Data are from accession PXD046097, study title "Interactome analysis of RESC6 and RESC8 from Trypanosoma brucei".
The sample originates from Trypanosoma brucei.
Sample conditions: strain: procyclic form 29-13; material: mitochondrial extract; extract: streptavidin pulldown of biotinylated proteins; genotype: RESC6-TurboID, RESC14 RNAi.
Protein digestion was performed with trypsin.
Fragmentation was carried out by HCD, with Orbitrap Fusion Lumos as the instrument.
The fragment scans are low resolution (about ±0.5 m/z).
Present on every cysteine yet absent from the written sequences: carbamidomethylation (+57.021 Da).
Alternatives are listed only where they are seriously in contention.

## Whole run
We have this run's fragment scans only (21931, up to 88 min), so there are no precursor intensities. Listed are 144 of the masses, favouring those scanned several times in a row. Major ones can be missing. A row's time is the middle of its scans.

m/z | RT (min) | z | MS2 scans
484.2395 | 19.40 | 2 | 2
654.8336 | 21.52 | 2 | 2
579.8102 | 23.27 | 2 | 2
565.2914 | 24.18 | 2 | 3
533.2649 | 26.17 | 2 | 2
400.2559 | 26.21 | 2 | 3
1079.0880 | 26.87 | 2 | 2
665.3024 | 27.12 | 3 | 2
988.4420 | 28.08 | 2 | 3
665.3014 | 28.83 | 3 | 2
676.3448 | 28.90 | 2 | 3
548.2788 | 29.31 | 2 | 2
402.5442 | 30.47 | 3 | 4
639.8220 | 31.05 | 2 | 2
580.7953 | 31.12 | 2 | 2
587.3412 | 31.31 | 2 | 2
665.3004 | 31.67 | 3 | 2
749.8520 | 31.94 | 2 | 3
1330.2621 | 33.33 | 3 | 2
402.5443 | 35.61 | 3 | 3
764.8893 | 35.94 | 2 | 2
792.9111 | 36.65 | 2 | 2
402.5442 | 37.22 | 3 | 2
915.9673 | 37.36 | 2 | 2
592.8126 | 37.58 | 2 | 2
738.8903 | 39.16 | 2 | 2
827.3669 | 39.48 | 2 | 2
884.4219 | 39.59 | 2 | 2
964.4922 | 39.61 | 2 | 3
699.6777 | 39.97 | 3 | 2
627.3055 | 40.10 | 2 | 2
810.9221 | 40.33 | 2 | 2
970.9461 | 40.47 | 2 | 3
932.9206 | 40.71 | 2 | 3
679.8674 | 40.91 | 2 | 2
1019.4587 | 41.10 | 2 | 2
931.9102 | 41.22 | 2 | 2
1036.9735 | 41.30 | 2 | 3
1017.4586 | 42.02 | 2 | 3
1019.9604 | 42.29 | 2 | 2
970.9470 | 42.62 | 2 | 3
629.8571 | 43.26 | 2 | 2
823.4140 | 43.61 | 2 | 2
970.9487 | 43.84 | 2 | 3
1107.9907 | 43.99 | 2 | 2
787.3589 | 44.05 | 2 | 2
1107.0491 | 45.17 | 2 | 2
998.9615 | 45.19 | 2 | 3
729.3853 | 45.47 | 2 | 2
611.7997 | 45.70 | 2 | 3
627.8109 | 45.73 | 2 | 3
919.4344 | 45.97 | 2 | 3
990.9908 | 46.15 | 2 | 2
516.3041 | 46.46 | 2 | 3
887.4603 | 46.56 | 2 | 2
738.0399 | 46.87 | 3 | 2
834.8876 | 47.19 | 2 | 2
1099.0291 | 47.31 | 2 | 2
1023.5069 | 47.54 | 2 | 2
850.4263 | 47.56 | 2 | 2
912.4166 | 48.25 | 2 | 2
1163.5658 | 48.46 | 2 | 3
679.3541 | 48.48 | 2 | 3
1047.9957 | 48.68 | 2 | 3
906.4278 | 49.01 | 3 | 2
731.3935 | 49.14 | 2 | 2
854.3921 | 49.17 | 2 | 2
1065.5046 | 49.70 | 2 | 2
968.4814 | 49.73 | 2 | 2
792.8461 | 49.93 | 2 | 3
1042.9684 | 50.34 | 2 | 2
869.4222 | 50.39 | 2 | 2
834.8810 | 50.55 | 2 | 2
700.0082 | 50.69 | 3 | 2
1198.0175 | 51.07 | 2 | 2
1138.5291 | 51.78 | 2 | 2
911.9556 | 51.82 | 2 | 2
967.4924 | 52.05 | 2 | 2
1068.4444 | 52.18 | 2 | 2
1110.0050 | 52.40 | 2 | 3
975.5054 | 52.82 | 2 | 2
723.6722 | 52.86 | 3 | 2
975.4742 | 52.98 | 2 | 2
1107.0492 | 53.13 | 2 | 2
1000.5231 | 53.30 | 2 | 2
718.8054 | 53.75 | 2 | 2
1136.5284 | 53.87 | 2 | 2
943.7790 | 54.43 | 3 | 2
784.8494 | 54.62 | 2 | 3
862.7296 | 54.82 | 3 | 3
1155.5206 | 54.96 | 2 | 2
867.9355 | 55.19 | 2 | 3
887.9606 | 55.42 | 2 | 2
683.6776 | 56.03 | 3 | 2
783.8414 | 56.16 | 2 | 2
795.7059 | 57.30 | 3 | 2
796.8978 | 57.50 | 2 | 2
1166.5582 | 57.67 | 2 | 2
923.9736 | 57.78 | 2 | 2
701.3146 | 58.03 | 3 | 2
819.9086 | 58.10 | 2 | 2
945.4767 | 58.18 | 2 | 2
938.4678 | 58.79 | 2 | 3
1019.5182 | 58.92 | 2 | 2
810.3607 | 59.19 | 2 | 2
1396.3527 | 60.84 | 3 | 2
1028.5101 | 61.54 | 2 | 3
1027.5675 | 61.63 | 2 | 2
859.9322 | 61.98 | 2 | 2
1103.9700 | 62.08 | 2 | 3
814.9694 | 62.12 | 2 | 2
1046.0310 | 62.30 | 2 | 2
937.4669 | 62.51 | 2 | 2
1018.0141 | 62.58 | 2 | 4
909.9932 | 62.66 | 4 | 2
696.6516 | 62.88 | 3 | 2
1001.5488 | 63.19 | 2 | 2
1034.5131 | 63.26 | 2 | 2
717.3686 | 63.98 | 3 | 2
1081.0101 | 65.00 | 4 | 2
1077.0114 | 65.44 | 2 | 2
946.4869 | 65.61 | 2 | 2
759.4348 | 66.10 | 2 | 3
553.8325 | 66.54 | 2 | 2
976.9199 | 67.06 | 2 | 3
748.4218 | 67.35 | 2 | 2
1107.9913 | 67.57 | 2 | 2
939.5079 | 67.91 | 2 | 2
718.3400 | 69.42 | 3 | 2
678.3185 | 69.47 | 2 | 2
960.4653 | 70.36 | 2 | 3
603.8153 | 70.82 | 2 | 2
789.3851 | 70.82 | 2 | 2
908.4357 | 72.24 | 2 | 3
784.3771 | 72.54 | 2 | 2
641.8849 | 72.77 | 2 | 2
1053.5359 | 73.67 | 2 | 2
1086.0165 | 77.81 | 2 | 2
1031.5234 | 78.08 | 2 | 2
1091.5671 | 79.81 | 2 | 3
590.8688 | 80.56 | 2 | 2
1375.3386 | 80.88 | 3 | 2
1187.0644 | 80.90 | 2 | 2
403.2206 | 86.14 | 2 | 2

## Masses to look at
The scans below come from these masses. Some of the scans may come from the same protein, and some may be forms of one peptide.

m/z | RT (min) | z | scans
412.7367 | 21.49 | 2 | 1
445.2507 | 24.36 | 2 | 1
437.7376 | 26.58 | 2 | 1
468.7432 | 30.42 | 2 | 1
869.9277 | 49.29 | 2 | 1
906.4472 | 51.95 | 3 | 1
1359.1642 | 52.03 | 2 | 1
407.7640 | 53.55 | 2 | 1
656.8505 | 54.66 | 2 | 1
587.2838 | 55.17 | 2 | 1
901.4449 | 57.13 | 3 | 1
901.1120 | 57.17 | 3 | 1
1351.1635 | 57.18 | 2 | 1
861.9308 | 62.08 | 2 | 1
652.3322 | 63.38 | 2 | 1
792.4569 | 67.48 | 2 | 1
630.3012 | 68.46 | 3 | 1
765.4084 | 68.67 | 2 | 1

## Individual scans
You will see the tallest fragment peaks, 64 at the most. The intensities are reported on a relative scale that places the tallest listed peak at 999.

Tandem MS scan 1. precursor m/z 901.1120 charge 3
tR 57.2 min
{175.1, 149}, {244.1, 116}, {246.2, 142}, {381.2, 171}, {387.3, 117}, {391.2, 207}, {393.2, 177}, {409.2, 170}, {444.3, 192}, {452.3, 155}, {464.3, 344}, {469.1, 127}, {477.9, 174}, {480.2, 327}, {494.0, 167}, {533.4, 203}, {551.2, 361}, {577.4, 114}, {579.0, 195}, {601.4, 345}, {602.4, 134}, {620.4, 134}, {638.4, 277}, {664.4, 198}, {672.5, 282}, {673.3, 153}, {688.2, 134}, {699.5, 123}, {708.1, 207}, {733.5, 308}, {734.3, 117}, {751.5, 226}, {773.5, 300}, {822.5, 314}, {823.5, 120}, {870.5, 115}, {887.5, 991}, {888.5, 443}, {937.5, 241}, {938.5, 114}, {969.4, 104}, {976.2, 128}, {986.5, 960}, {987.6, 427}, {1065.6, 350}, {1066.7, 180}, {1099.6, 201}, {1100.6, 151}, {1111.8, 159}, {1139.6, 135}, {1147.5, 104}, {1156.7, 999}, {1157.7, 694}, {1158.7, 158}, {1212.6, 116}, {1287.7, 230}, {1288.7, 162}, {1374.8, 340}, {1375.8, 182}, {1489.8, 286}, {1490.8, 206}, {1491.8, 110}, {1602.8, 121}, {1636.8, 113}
What each peak is: 175.1 (y1), 246.2 (y2), 387.3 (y7++), 391.2 (b4-H2O), 393.2 (y3), 409.2 (b4), 444.3 (y8++), 452.3 (a5), 464.3 (y4), 480.2 (b5), 494.0 (y9++), 533.4 (b6-H2O or b11++), 551.2 (b6), 579.0 (y11++), 601.4 (y5), 602.4 (y5 iso1), 620.4 (b7-H2O), 638.4 (b7), 664.4 (b13++), 672.5 (y6), 673.3 (y6 iso1), 688.2 (y13++), 733.5 (b8-H2O), 734.3 (b8-H2O iso1), 751.5 (b8), 773.5 (y7), 822.5 (b9), 823.5 (b9 iso1), 870.5 (y8-NH3), 887.5 (y8), 888.5 (y8 iso1), 937.5 (b10), 938.5 (b10 iso1), 976.2 (y18++), 986.5 (y9), 987.6 (y9 iso1), 1065.6 (b11), 1066.7 (b11 iso1), 1099.6 (y10), 1100.6 (y10 iso1), 1111.8 (y21++), 1139.6 (y11-NH3), 1147.5 (y22++), 1156.7 (y11), 1157.7 (y11 iso1), 1212.6 (b12), 1374.8 (y13), 1375.8 (y13 iso1), 1489.8 (y14), 1490.8 (y14 iso1), 1602.8 (b16), 1636.8 (y15)
Likeliest peptide: LASHAASIADQFDAM[Oxidation]GLVNTAHAFAR (very strong, 99%)

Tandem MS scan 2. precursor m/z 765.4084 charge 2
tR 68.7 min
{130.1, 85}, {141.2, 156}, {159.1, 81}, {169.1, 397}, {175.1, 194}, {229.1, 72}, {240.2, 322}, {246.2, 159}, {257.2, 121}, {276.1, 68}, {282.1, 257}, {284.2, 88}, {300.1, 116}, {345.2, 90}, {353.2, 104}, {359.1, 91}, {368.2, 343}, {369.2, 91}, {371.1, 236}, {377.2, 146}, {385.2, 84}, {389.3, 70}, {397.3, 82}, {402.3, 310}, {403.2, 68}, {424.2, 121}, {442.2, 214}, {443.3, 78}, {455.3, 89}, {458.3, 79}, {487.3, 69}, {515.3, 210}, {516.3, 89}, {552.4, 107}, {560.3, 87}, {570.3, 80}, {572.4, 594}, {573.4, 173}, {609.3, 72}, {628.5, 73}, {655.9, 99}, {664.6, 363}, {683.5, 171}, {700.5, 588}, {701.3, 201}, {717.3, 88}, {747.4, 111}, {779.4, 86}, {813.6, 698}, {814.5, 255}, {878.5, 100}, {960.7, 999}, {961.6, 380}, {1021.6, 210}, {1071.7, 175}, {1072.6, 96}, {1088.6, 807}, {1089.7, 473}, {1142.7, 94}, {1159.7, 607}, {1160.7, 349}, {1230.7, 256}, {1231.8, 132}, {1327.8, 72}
What each peak is: 175.1 (a2 or y1), 229.1 (y2-NH3), 246.2 (y2), 282.1 (b3-H2O), 300.1 (b3), 345.2 (y3), 353.2 (b4-H2O), 371.1 (b4), 385.2 (y4-NH3), 402.3 (y4), 403.2 (y4 iso1), 424.2 (b5-H2O), 442.2 (b5), 443.3 (b5 iso1), 515.3 (y5), 516.3 (y5 iso1), 552.4 (b6-H2O), 570.3 (b6), 572.4 (y6), 573.4 (y6 iso1), 664.6 (y13++), 683.5 (y7-NH3), 700.5 (y7), 701.3 (y7 iso1), 717.3 (b7), 813.6 (y8), 814.5 (y8 iso1), 960.7 (y9), 961.6 (y9 iso1), 1071.7 (y10-NH3), 1072.6 (y10-NH3 iso1), 1088.6 (y10), 1089.7 (y10 iso1), 1142.7 (y11-NH3), 1159.7 (y11), 1160.7 (y11 iso1), 1230.7 (y12), 1231.8 (y12 iso1), 1327.8 (y13)
Likeliest peptide: DSPAAQFLQGLGVAR (very strong, 99%)

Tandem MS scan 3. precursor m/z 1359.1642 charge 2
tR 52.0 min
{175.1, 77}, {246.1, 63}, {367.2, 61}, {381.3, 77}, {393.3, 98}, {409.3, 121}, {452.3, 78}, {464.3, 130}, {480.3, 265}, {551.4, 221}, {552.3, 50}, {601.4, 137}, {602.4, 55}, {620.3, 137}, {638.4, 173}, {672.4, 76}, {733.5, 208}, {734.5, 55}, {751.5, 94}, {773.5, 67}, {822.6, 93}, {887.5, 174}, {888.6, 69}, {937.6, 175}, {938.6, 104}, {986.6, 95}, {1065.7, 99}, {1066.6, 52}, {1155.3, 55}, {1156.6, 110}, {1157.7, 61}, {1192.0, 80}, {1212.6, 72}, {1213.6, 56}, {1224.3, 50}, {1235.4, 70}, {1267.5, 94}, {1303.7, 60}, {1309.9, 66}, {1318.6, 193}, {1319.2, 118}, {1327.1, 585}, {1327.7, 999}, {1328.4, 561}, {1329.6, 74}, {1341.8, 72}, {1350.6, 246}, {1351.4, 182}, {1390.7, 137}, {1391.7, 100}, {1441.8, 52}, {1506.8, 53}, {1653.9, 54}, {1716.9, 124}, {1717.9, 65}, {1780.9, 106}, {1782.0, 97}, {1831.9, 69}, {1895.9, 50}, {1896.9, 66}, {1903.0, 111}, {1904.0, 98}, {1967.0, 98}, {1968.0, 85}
Against scan 1, the neutral mass is about 16.00 Da heavier. Recurring here: that scan's y3, y4, y5, y6, y7, y8, y9 and y11. Moved by the same mass, divided by the ion's charge: that scan's y13 to 1390.7, y22++ to 1155.3.
What each peak is: 175.1 (y1), 246.1 (y2), 381.3 (a4), 393.3 (y3), 409.3 (b4), 452.3 (a5), 464.3 (y4), 480.3 (b5), 551.4 (b6), 552.3 (b6 iso1), 601.4 (y5), 602.4 (y5 iso1), 620.3 (b7-H2O), 638.4 (b7), 672.4 (y6), 733.5 (b8-H2O), 734.5 (b8-H2O iso1), 751.5 (b8), 773.5 (y7), 822.6 (b9), 887.5 (y8), 888.6 (y8 iso1), 937.6 (b10), 938.6 (b10 iso1), 986.6 (y9), 1065.7 (b11), 1066.6 (b11 iso1), 1155.3 (y22++), 1156.6 (y11), 1157.7 (y11 iso1), 1212.6 (b12), 1213.6 (b12 iso1), 1267.5 (y24++), 1327.7 (b13), 1390.7 (y13), 1391.7 (y13 iso1), 1780.9 (y16), 1782.0 (y16 iso1), 1895.9 (y17), 1896.9 (y17 iso1), 1967.0 (y18), 1968.0 (y18 iso1)
Likeliest peptide: LASHAASIADQFDAM[Dioxidation]GLVNTAHAFAR (strong, 90%)

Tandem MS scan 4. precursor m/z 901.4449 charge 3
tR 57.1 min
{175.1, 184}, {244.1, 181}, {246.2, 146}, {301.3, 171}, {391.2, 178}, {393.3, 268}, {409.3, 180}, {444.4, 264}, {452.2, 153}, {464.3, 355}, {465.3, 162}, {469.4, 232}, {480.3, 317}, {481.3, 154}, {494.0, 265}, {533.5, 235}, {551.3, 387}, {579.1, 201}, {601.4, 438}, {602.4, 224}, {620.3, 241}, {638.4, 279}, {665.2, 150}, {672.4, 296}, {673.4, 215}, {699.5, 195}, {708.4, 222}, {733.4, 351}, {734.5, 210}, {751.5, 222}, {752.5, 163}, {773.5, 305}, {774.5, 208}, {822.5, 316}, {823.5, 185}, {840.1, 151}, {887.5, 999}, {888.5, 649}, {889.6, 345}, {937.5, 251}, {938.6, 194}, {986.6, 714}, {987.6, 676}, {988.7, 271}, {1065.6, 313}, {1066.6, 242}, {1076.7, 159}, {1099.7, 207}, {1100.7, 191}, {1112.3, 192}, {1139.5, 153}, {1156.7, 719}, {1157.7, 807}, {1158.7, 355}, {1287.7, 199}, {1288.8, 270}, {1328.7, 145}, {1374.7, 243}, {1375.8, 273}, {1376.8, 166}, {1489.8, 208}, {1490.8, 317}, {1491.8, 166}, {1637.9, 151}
What each peak is: 175.1 (y1), 244.1 (a3), 246.2 (y2), 301.3 (y5++), 391.2 (b4-H2O), 393.3 (y3), 409.3 (b4), 444.4 (y8++), 464.3 (y4), 469.4 (b10++), 480.3 (b5), 494.0 (y9++), 533.5 (b11++), 551.3 (b6), 579.1 (y11++), 601.4 (y5), 602.4 (y5 iso1), 620.3 (b7-H2O), 638.4 (b7), 672.4 (y6), 733.4 (b8-H2O), 734.5 (b8-H2O iso1), 751.5 (b8), 773.5 (y7), 822.5 (b9), 823.5 (b9 iso1), 840.1 (y24+++), 887.5 (y8), 888.5 (y8 iso1), 937.5 (b10), 938.6 (b10 iso1), 986.6 (y9), 1065.6 (b11), 1066.6 (b11 iso1), 1099.7 (y10), 1156.7 (y11), 1374.7 (y13), 1489.8 (y14)
Likeliest peptide: LASHAASIADQFDAM[Oxidation]GLVNTAHAFAR as its M+1 isotope (weak, 60%); LASHAASIADQ[Deamidated]FDAM[Oxidation]GLVNTAHAFAR (very weak, 20%); LASHAASIADQFDAM[Oxidation]GLVN[Deamidated]TAHAFAR (very weak, 5%)

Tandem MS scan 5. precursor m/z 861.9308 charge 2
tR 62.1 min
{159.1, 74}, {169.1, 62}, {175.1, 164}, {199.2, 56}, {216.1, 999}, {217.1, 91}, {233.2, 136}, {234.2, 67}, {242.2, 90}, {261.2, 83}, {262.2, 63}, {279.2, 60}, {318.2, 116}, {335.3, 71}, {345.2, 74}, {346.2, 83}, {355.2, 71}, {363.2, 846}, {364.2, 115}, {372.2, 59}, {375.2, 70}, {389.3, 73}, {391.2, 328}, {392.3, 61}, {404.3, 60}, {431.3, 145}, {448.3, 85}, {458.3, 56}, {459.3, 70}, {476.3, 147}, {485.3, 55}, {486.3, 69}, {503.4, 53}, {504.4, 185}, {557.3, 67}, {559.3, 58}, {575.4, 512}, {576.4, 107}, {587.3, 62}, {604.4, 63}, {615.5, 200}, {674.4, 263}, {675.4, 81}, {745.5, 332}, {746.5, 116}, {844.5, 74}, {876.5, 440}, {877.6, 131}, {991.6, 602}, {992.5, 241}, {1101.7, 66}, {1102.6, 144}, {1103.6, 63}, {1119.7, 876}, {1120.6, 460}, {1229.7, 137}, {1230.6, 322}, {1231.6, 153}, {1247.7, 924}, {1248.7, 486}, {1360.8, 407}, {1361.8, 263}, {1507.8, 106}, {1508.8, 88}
What each peak is: 175.1 (y1), 199.2 (b2-NH3), 216.1 (b2), 335.3 (a3), 345.2 (b3-H2O), 346.2 (b3-NH3), 363.2 (b3), 364.2 (b3 iso1), 391.2 (y3), 392.3 (y3 iso1), 448.3 (a4), 458.3 (b4-H2O), 459.3 (b4-NH3), 476.3 (b4), 486.3 (y4-H2O), 504.4 (y4), 575.4 (y5), 587.3 (b5-NH3), 604.4 (b5), 615.5 (y11-H2O++), 674.4 (y6), 675.4 (y6 iso1), 745.5 (y7), 746.5 (y7 iso1), 876.5 (y8), 877.6 (y8 iso1), 991.6 (y9), 992.5 (y9 iso1), 1101.7 (y10-H2O), 1102.6 (y10-NH3), 1103.6 (y10-NH3 iso1), 1119.7 (y10), 1120.6 (y10 iso1), 1229.7 (y11-H2O), 1230.6 (y11-NH3), 1231.6 (y11-NH3 iso1), 1247.7 (y11), 1248.7 (y11 iso1), 1360.8 (y12), 1361.8 (y12 iso1), 1507.8 (y13), 1508.8 (y13 iso1)
Likeliest peptide: TNFLQQDMAVALSER (very strong, 99%)

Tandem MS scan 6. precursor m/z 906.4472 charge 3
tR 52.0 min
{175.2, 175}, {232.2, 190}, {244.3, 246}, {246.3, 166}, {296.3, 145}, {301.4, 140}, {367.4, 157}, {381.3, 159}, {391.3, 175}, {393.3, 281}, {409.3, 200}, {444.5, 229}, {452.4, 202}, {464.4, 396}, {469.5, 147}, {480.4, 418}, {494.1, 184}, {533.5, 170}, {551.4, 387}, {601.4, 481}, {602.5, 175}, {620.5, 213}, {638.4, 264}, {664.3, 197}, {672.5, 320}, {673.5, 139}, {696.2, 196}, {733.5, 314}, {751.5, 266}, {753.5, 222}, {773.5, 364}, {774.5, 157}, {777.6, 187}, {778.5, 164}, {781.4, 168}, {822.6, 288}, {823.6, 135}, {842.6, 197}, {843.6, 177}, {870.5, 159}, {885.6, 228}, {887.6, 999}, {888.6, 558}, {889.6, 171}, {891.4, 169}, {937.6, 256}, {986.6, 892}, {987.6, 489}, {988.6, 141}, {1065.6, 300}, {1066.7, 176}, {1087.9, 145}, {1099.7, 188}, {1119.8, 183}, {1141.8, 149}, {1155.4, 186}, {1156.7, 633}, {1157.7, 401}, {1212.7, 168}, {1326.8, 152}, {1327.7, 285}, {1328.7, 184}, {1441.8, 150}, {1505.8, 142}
Same neutral mass as scan 3, at another charge and at about the same time. Shared peaks include scan 3's y4, y5, y6, y7, y8, y9, y11 and y22++.
What each peak is: 175.2 (y1), 244.3 (a3), 246.3 (y2), 301.4 (y5++), 381.3 (a4), 391.3 (b4-H2O), 393.3 (y3), 409.3 (b4), 444.5 (y8++), 452.4 (a5), 464.4 (y4), 469.5 (b10++), 480.4 (b5), 494.1 (y9++), 533.5 (b11++ or b6-H2O), 551.4 (b6), 601.4 (y5), 602.5 (y5 iso1), 638.4 (b7), 672.5 (y6), 673.5 (y6 iso1), 696.2 (y13++), 733.5 (b8-H2O), 751.5 (b8), 753.5 (y14++), 773.5 (y7), 774.5 (y7 iso1), 781.4 (b15++), 822.6 (b9), 823.6 (b9 iso1), 870.5 (y8-NH3), 887.6 (y8), 888.6 (y8 iso1), 891.4 (y16++), 937.6 (b10), 986.6 (y9), 987.6 (y9 iso1), 1065.6 (b11), 1066.7 (b11 iso1), 1099.7 (y10), 1119.8 (y21++), 1155.4 (y22++), 1156.7 (y11), 1157.7 (y11 iso1), 1212.7 (b12), 1327.7 (b13), 1328.7 (b13 iso1), 1505.8 (y14)
Likeliest peptide: LASHAASIADQFDAM[Dioxidation]GLVNTAHAFAR (strong, 90%)

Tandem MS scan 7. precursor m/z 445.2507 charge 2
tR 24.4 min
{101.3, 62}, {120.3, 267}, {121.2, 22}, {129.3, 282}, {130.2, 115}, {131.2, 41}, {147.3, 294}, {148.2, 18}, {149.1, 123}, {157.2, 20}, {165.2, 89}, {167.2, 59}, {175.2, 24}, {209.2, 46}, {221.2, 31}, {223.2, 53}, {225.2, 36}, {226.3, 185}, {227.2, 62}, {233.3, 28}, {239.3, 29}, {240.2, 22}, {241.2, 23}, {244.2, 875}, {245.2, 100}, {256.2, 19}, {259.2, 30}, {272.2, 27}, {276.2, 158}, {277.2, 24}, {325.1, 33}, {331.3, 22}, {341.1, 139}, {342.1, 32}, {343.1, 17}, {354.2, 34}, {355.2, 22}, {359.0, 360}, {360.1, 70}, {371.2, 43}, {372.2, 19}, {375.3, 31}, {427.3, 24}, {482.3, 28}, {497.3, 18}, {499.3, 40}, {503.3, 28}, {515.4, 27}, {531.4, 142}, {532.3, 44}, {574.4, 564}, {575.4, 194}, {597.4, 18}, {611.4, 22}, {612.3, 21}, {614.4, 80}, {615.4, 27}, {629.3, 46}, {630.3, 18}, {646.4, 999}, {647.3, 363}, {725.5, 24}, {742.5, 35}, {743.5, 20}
What each peak is: 147.3 (y1), 226.3 (y2-H2O), 244.2 (y2), 259.2 (b2-NH3), 276.2 (b2), 375.3 (b3), 497.3 (y4-H2O), 503.3 (a4), 515.4 (y4), 531.4 (b4), 532.3 (b4 iso1), 614.4 (y5), 615.4 (y5 iso1), 629.3 (b5-NH3), 630.3 (b5-NH3 iso1), 646.4 (b5), 647.3 (b5 iso1), 742.5 (y6), 743.5 (b6)
Likeliest peptide: FQVRDPK (very strong, 99%)

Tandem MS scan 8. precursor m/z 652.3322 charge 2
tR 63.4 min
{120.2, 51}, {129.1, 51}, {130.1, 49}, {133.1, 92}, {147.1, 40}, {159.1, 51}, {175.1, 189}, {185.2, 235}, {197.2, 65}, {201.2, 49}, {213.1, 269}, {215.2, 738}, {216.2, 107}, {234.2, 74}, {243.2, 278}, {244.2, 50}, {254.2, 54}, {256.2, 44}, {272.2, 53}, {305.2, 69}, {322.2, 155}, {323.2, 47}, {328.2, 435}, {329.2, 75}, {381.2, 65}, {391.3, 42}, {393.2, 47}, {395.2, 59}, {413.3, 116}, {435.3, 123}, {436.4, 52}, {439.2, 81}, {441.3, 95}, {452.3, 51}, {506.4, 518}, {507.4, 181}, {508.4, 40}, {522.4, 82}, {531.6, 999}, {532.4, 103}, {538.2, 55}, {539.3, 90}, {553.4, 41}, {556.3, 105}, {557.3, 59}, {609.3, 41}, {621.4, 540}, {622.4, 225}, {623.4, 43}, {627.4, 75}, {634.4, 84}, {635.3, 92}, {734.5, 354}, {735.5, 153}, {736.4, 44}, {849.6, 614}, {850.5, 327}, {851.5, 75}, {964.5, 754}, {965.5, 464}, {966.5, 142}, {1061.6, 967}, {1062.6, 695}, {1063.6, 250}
What each peak is: 120.2 (imm. F), 175.1 (y1), 215.2 (a2), 243.2 (b2), 305.2 (y2-NH3), 322.2 (y2 or b3-H2O), 435.3 (y3), 506.4 (y4), 507.4 (y4 iso1), 522.4 (y9-H2O++), 531.6 (y9++), 621.4 (y5), 622.4 (y5 iso1), 734.5 (y6), 735.5 (y6 iso1), 849.6 (y7), 850.5 (y7 iso1), 964.5 (y8), 965.5 (y8 iso1), 1061.6 (y9), 1062.6 (y9 iso1)
Likeliest peptide: LEPDDLDAIFR (very strong, 99%)

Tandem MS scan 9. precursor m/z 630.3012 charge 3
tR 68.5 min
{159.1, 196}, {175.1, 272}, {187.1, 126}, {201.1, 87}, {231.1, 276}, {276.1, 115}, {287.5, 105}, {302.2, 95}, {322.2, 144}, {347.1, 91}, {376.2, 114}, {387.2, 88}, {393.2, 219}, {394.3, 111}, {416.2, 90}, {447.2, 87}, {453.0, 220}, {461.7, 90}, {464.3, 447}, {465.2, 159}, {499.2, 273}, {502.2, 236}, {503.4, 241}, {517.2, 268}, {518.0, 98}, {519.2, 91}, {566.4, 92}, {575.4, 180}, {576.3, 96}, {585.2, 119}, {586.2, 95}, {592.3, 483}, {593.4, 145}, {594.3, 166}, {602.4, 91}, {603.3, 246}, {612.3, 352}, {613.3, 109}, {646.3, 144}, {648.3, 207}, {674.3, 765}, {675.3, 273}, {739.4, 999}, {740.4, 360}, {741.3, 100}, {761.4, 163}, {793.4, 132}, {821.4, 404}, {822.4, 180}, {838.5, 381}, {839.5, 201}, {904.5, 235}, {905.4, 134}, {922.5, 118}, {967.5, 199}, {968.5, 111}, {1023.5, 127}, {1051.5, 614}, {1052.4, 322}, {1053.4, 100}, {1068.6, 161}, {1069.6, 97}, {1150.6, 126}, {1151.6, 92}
What each peak is: 175.1 (y1), 302.2 (b5++), 322.2 (y2), 376.2 (y3-NH3), 387.2 (b3), 393.2 (y3), 447.2 (y4-NH3), 461.7 (b8++), 464.3 (y4), 465.2 (y4 iso1), 502.2 (b4), 517.2 (b9-H2O++), 585.2 (b5-H2O), 592.3 (y5), 593.4 (y5 iso1), 603.3 (b5), 646.3 (a6), 674.3 (b6), 675.3 (b6 iso1), 739.4 (y6), 740.4 (y6 iso1), 793.4 (a7), 821.4 (b7), 822.4 (b7 iso1), 838.5 (y7), 839.5 (y7 iso1), 922.5 (b8), 967.5 (y8), 968.5 (y8 iso1), 1051.5 (b9), 1052.4 (b9 iso1), 1068.6 (y9), 1069.6 (y9 iso1), 1150.6 (b10), 1151.6 (b10 iso1)
Likeliest peptide: RDDDTAFTEVFQAAFR (very strong, 99%)

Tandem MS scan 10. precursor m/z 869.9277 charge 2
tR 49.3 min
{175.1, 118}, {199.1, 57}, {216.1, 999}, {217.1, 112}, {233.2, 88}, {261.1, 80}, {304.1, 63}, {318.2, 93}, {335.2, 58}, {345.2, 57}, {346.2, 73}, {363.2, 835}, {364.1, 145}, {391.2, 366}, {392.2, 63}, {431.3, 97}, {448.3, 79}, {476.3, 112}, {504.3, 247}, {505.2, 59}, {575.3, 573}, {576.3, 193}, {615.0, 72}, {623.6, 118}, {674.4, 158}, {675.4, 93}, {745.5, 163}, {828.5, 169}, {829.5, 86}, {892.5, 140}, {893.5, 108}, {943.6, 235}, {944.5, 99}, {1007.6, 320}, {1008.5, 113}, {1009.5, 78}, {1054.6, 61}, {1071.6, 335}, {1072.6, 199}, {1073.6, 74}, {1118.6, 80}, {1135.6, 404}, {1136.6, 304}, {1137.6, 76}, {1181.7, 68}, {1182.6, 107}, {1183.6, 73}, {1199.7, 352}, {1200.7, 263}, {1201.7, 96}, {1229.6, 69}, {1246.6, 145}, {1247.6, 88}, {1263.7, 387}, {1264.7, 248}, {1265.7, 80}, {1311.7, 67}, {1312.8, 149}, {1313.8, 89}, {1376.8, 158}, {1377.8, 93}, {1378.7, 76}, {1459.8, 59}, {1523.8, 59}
Compared with scan 5, the neutral mass is about 15.99 Da heavier. Recurring here: that scan's b3, b4, y1, y3, y4, y5, y6 and y7. Moved by the same mass: scan 5's y8 to 892.5, y9 to 1007.6, y10 to 1135.6, y11 to 1263.7, y12 to 1376.8.
What each peak is: 175.1 (y1), 199.1 (b2-NH3), 216.1 (b2), 304.1 (y2), 335.2 (a3), 345.2 (b3-H2O), 346.2 (b3-NH3), 363.2 (b3), 364.1 (b3 iso1), 391.2 (y3), 392.2 (y3 iso1), 448.3 (a4), 476.3 (b4), 504.3 (y4), 505.2 (y4 iso1), 575.3 (y5), 674.4 (y6), 745.5 (y7), 892.5 (y8), 1007.6 (y9), 1008.5 (y9 iso1), 1118.6 (y10-NH3), 1135.6 (y10), 1136.6 (y10 iso1), 1246.6 (y11-NH3), 1247.6 (y11-NH3 iso1), 1263.7 (y11), 1264.7 (y11 iso1), 1376.8 (y12), 1377.8 (y12 iso1), 1523.8 (y13)
Likeliest peptide: TNFLQQDM[Oxidation]AVALSER (very strong, 99%)

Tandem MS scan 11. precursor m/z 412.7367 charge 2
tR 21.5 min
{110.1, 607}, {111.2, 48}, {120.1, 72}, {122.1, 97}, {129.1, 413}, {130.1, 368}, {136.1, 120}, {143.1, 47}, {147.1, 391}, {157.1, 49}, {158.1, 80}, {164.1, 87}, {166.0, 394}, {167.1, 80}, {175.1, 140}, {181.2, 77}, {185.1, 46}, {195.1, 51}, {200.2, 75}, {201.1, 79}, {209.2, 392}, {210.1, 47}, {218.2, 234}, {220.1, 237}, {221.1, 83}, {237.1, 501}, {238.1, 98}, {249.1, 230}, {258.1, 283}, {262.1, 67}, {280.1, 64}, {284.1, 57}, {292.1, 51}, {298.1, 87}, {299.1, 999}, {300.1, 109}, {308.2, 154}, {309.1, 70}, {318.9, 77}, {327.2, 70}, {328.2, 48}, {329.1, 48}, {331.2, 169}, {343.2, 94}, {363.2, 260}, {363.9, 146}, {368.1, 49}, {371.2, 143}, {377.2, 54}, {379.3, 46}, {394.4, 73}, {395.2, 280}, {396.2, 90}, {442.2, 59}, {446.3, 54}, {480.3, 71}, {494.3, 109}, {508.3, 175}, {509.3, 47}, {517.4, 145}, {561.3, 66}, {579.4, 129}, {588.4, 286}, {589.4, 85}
What each peak is: 110.1 (imm. H), 129.1 (y1-H2O), 147.1 (y1), 200.2 (y2-H2O), 201.1 (y2-NH3), 209.2 (a2), 218.2 (y2), 237.1 (b2), 280.1 (a3), 308.2 (b3), 331.2 (y3), 363.2 (y7++), 379.3 (b4), 446.3 (y4), 494.3 (b5), 517.4 (y5), 579.4 (a6), 588.4 (y6)
Likeliest peptide: VHAADLAK (very strong, 99%)

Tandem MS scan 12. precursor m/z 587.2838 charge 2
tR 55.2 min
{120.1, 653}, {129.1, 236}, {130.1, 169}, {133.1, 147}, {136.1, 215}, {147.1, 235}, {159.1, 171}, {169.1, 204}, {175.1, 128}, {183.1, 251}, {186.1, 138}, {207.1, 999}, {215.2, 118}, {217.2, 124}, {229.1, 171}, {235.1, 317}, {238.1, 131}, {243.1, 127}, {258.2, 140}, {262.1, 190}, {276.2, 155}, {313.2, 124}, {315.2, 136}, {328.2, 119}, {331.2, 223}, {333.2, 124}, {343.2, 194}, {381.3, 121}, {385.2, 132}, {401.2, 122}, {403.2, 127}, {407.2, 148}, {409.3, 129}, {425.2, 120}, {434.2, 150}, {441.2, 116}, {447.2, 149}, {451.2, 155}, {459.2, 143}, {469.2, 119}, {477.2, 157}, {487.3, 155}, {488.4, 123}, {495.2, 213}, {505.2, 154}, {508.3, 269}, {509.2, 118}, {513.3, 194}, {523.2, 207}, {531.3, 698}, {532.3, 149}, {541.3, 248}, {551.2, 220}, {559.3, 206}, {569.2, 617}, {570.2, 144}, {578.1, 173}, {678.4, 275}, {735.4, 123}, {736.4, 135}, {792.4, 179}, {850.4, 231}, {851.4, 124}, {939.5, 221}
What each peak is: 120.1 (imm. F), 129.1 (y1-H2O), 147.1 (y1), 186.1 (y2-H2O), 207.1 (a2), 217.2 (b2-H2O), 235.1 (b2), 315.2 (y3-H2O), 333.2 (y3), 434.2 (y4), 513.3 (y5-H2O), 531.3 (y5), 532.3 (y5 iso1), 678.4 (y6), 792.4 (y7), 939.5 (y8)
Likeliest peptide: SFFNFPTEGK (very strong, 99%)

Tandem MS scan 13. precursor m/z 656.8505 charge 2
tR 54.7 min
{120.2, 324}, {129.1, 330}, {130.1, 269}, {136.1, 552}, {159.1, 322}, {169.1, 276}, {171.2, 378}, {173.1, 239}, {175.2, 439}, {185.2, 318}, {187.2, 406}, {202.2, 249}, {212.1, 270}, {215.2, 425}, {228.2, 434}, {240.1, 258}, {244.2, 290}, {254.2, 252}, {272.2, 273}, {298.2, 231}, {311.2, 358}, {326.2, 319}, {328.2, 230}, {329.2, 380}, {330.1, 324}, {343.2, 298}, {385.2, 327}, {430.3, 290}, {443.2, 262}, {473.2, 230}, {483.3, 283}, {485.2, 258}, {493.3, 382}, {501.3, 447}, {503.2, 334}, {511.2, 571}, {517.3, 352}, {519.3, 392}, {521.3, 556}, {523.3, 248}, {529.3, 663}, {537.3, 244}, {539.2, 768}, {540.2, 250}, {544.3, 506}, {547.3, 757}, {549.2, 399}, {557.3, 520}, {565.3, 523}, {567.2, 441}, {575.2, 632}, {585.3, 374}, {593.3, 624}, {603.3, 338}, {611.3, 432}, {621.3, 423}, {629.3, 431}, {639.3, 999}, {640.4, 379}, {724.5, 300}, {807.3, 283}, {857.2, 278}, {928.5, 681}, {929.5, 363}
What each peak is: 120.2 (imm. F), 136.1 (imm. Y), 171.2 (b2), 175.2 (y1), 244.2 (a3), 254.2 (b3-H2O), 272.2 (b3), 343.2 (y3-H2O), 385.2 (b4), 521.3 (y9++), 724.5 (y6), 928.5 (y8), 929.5 (y8 iso1)
Likeliest peptide: VATLGFSLYGER (strong, 90%)

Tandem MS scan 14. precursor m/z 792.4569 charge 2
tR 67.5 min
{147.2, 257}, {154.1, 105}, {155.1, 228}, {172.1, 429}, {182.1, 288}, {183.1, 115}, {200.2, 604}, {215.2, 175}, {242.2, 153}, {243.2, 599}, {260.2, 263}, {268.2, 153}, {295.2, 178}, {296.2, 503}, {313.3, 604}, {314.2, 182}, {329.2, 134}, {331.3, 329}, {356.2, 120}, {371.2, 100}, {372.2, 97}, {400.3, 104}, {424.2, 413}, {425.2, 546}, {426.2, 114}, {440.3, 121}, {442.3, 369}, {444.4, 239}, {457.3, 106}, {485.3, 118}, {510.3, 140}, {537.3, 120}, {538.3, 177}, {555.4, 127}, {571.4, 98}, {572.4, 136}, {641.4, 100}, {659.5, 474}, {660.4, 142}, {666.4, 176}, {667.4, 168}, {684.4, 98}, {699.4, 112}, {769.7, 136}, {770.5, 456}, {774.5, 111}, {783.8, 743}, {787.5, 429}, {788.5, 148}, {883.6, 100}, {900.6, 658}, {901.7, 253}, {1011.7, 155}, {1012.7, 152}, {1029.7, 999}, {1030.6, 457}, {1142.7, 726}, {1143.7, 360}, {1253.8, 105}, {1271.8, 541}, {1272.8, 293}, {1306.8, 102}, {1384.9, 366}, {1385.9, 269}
What each peak is: 147.2 (y1), 155.1 (a2), 183.1 (b2), 242.2 (y2-H2O), 243.2 (y2-NH3), 260.2 (y2), 313.3 (y3-H2O), 331.3 (y3), 571.4 (b6), 641.4 (y7-H2O), 659.5 (y7), 660.4 (y7 iso1), 666.4 (b7-H2O), 684.4 (b7), 770.5 (y8-NH3), 783.8 (p-H2O++), 787.5 (y8), 788.5 (y8 iso1), 883.6 (y9-NH3), 900.6 (y9), 901.7 (y9 iso1), 1253.8 (b13), 1306.8 (b14-H2O), 1384.9 (y14-NH3), 1385.9 (y14-NH3 iso1)
Likeliest peptide: [Gln->pyro-Glu]-QATESALLKTVGAALK (strong, 90%)

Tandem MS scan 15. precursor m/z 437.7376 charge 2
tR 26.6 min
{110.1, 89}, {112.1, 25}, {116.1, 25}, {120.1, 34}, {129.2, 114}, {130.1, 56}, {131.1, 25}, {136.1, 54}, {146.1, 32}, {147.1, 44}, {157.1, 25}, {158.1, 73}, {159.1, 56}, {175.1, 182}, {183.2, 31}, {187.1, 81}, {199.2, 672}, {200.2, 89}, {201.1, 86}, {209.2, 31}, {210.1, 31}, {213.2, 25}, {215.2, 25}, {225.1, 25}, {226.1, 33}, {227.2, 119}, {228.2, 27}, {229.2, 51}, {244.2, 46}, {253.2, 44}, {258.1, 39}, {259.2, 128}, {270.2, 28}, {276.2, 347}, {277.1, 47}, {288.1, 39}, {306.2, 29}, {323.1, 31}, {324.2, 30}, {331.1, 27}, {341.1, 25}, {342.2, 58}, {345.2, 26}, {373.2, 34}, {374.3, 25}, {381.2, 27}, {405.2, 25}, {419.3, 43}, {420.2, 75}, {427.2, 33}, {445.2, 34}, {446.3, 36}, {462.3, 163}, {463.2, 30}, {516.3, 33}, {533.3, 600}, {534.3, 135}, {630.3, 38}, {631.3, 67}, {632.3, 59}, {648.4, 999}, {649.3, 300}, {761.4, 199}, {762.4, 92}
What each peak is: 157.1 (y1-H2O), 158.1 (y1-NH3), 175.1 (y1), 199.2 (a2), 209.2 (b2-H2O), 227.2 (b2), 259.2 (y2-NH3), 276.2 (y2), 342.2 (b3), 405.2 (y3), 445.2 (y4-NH3), 462.3 (y4), 463.2 (y4 iso1), 516.3 (y5-NH3), 533.3 (y5), 534.3 (y5 iso1), 630.3 (y6-H2O), 631.3 (y6-NH3), 648.4 (y6), 649.3 (y6 iso1), 761.4 (y7), 762.4 (y7 iso1)
Likeliest peptide: LLDAGETR (very strong, 99%)

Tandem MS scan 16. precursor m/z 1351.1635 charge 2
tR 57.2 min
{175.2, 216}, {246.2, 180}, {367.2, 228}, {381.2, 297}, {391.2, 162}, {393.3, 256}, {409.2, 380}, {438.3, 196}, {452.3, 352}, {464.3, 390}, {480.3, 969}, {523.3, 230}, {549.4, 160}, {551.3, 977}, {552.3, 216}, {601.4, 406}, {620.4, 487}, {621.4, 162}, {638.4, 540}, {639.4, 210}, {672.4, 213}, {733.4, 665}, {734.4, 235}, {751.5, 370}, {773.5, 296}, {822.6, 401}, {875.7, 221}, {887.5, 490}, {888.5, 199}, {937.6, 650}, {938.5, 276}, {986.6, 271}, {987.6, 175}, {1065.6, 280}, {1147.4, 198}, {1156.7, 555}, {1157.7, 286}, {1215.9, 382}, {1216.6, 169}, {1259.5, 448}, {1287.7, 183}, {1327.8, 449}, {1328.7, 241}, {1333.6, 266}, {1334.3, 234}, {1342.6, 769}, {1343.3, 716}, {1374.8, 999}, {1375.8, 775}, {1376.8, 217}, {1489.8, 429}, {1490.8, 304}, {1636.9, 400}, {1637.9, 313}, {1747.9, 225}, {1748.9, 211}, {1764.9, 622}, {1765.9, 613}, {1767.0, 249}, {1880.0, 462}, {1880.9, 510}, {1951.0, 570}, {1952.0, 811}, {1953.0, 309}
Same neutral mass as scan 1, in a different charge state and at about the same time. Recurring here: that scan's y7, y8, y9, y11, y13, y14, y15 and y22++.
What each peak is: 175.2 (y1), 246.2 (y2), 381.2 (a4), 391.2 (b4-H2O), 393.3 (y3), 409.2 (b4), 464.3 (y4), 480.3 (b5), 523.3 (a6), 551.3 (b6), 552.3 (b6 iso1), 601.4 (y5), 620.4 (b7-H2O), 621.4 (b7-H2O iso1), 638.4 (b7), 639.4 (b7 iso1), 672.4 (y6), 733.4 (b8-H2O), 734.4 (b8-H2O iso1), 751.5 (b8), 773.5 (y7), 822.6 (b9), 887.5 (y8), 888.5 (y8 iso1), 937.6 (b10), 938.5 (b10 iso1), 986.6 (y9), 987.6 (y9 iso1), 1065.6 (b11), 1147.4 (y22++), 1156.7 (y11), 1157.7 (y11 iso1), 1215.9 (y23++), 1259.5 (y24++), 1327.8 (b13), 1328.7 (b13 iso1), 1342.6 (p-H2O++), 1374.8 (y13), 1375.8 (y13 iso1), 1489.8 (y14), 1490.8 (y14 iso1), 1636.9 (y15), 1637.9 (y15 iso1), 1747.9 (y16-NH3), 1748.9 (y16-NH3 iso1), 1764.9 (y16), 1765.9 (y16 iso1), 1880.0 (y17), 1880.9 (y17 iso1), 1951.0 (y18), 1952.0 (y18 iso1)
Likeliest peptide: LASHAASIADQFDAM[Oxidation]GLVNTAHAFAR (very strong, 99%)

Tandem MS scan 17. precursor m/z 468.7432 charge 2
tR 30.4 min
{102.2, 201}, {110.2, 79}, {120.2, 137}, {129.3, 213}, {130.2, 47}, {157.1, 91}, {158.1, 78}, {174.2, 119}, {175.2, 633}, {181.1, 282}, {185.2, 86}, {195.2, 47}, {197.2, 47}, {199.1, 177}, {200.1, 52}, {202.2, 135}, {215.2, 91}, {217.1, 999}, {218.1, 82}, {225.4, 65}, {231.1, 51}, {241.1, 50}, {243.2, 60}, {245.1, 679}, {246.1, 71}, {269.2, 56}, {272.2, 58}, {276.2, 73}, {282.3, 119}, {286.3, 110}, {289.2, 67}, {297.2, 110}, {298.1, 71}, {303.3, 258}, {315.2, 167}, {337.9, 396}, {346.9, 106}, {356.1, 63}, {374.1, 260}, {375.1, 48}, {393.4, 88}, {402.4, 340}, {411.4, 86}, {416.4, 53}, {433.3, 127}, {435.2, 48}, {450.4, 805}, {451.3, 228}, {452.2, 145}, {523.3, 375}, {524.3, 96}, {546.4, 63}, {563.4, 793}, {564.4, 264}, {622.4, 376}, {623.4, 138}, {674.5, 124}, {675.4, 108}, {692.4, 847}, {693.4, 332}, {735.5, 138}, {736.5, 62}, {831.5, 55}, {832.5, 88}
What each peak is: 120.2 (imm. F), 157.1 (y1-H2O), 175.2 (y1), 217.1 (a2), 245.1 (b2), 282.3 (y4++), 286.3 (y2-NH3), 303.3 (y2), 346.9 (y5++), 356.1 (b3-H2O), 374.1 (b3), 375.1 (b3 iso1), 411.4 (y6++), 433.3 (y3-NH3), 450.4 (y3), 451.3 (y3 iso1), 546.4 (y4-NH3), 563.4 (y4), 564.4 (y4 iso1), 674.5 (y5-H2O), 692.4 (y5), 693.4 (y5 iso1)
Likeliest peptide: DEELFKR (very strong, 98%)

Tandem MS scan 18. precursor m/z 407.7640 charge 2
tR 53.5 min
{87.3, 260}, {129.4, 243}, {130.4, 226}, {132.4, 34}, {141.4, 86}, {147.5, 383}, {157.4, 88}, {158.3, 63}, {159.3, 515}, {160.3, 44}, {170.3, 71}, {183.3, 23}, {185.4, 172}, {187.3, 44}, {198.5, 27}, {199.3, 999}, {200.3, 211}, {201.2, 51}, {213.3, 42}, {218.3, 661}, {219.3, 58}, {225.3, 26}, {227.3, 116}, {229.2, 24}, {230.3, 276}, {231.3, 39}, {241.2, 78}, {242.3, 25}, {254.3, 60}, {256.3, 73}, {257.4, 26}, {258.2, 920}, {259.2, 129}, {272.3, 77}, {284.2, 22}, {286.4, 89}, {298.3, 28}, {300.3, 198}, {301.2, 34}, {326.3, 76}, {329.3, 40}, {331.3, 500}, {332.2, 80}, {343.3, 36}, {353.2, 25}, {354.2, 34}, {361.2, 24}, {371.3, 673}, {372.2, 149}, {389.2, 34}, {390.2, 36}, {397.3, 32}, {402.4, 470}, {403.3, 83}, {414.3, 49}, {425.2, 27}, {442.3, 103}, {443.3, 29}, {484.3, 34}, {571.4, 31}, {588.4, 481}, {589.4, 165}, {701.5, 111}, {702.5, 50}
What each peak is: 159.3 (imm. W), 199.3 (a2), 218.3 (y2), 227.3 (b2), 331.3 (y3), 402.4 (y4), 403.3 (y4 iso1), 484.3 (b4), 571.4 (y5-NH3), 588.4 (y5), 589.4 (y5 iso1), 701.5 (y6), 702.5 (y6 iso1)
Likeliest peptide: LLWALAK (very strong, 99%)

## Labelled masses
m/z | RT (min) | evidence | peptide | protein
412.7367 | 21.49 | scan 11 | VHAADLAK | 10C8.390
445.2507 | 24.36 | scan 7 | FQVRDPK | Tb05.26K5.120
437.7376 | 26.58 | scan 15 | LLDAGETR | Tb05.26K5.120
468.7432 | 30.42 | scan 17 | DEELFKR | Tb05.26K5.120
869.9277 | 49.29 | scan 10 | TNFLQQDM[Oxidation]AVALSER | Tb05.26K5.120
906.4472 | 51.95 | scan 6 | LASHAASIADQFDAM[Dioxidation]GLVNTAHAFAR | Tb05.26K5.120
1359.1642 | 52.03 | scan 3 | LASHAASIADQFDAM[Dioxidation]GLVNTAHAFAR | Tb05.26K5.120
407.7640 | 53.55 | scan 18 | LLWALAK | Tb05.26K5.120
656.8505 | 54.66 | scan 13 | VATLGFSLYGER | 60Kd inner membrane protein (Q38DZ8)
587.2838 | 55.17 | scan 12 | SFFNFPTEGK | 60Kd inner membrane protein (Q38DZ8)
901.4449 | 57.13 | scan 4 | LASHAASIADQFDAM[Oxidation]GLVNTAHAFAR as its M+1 isotope (modification uncertain) | Tb05.26K5.120
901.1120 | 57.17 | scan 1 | LASHAASIADQFDAM[Oxidation]GLVNTAHAFAR | Tb05.26K5.120
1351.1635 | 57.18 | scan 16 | LASHAASIADQFDAM[Oxidation]GLVNTAHAFAR | Tb05.26K5.120
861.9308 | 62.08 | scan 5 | TNFLQQDMAVALSER | Tb05.26K5.120
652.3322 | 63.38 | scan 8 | LEPDDLDAIFR | 10C8.390
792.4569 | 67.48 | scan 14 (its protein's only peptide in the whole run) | [Gln->pyro-Glu]-QATESALLKTVGAALK | 25N14.80 (rests on one peptide)
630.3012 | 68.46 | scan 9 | RDDDTAFTEVFQAAFR | 10C8.390
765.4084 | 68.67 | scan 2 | DSPAAQFLQGLGVAR | Aconitate hydratase (Q388J9)

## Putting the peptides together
- Scans 1, 3, 4, 5, 6, 7, 10, 15, 16, 17 and 18: 6 peptides of RNA-editing substrate-binding complex 6 protein domain-containing protein (Tb05.26K5.120, Q57ZX7). These scans cover residues 386-433, 440-447 and 449-462 of its 516 residues.
- Scans 8, 9 and 11: 3 peptides of Kinetoplast polyadenylation/uridylation factor 1 (10C8.390, Q587F7). These scans cover residues 235-245, 254-269 and 515-522 of its 1003 residues.
- Scans 12 and 13: 2 peptides of 60Kd inner membrane protein (Tb09.211.1580, Q38DZ8). These scans cover residues 93-104 and 285-294 of its 424 residues.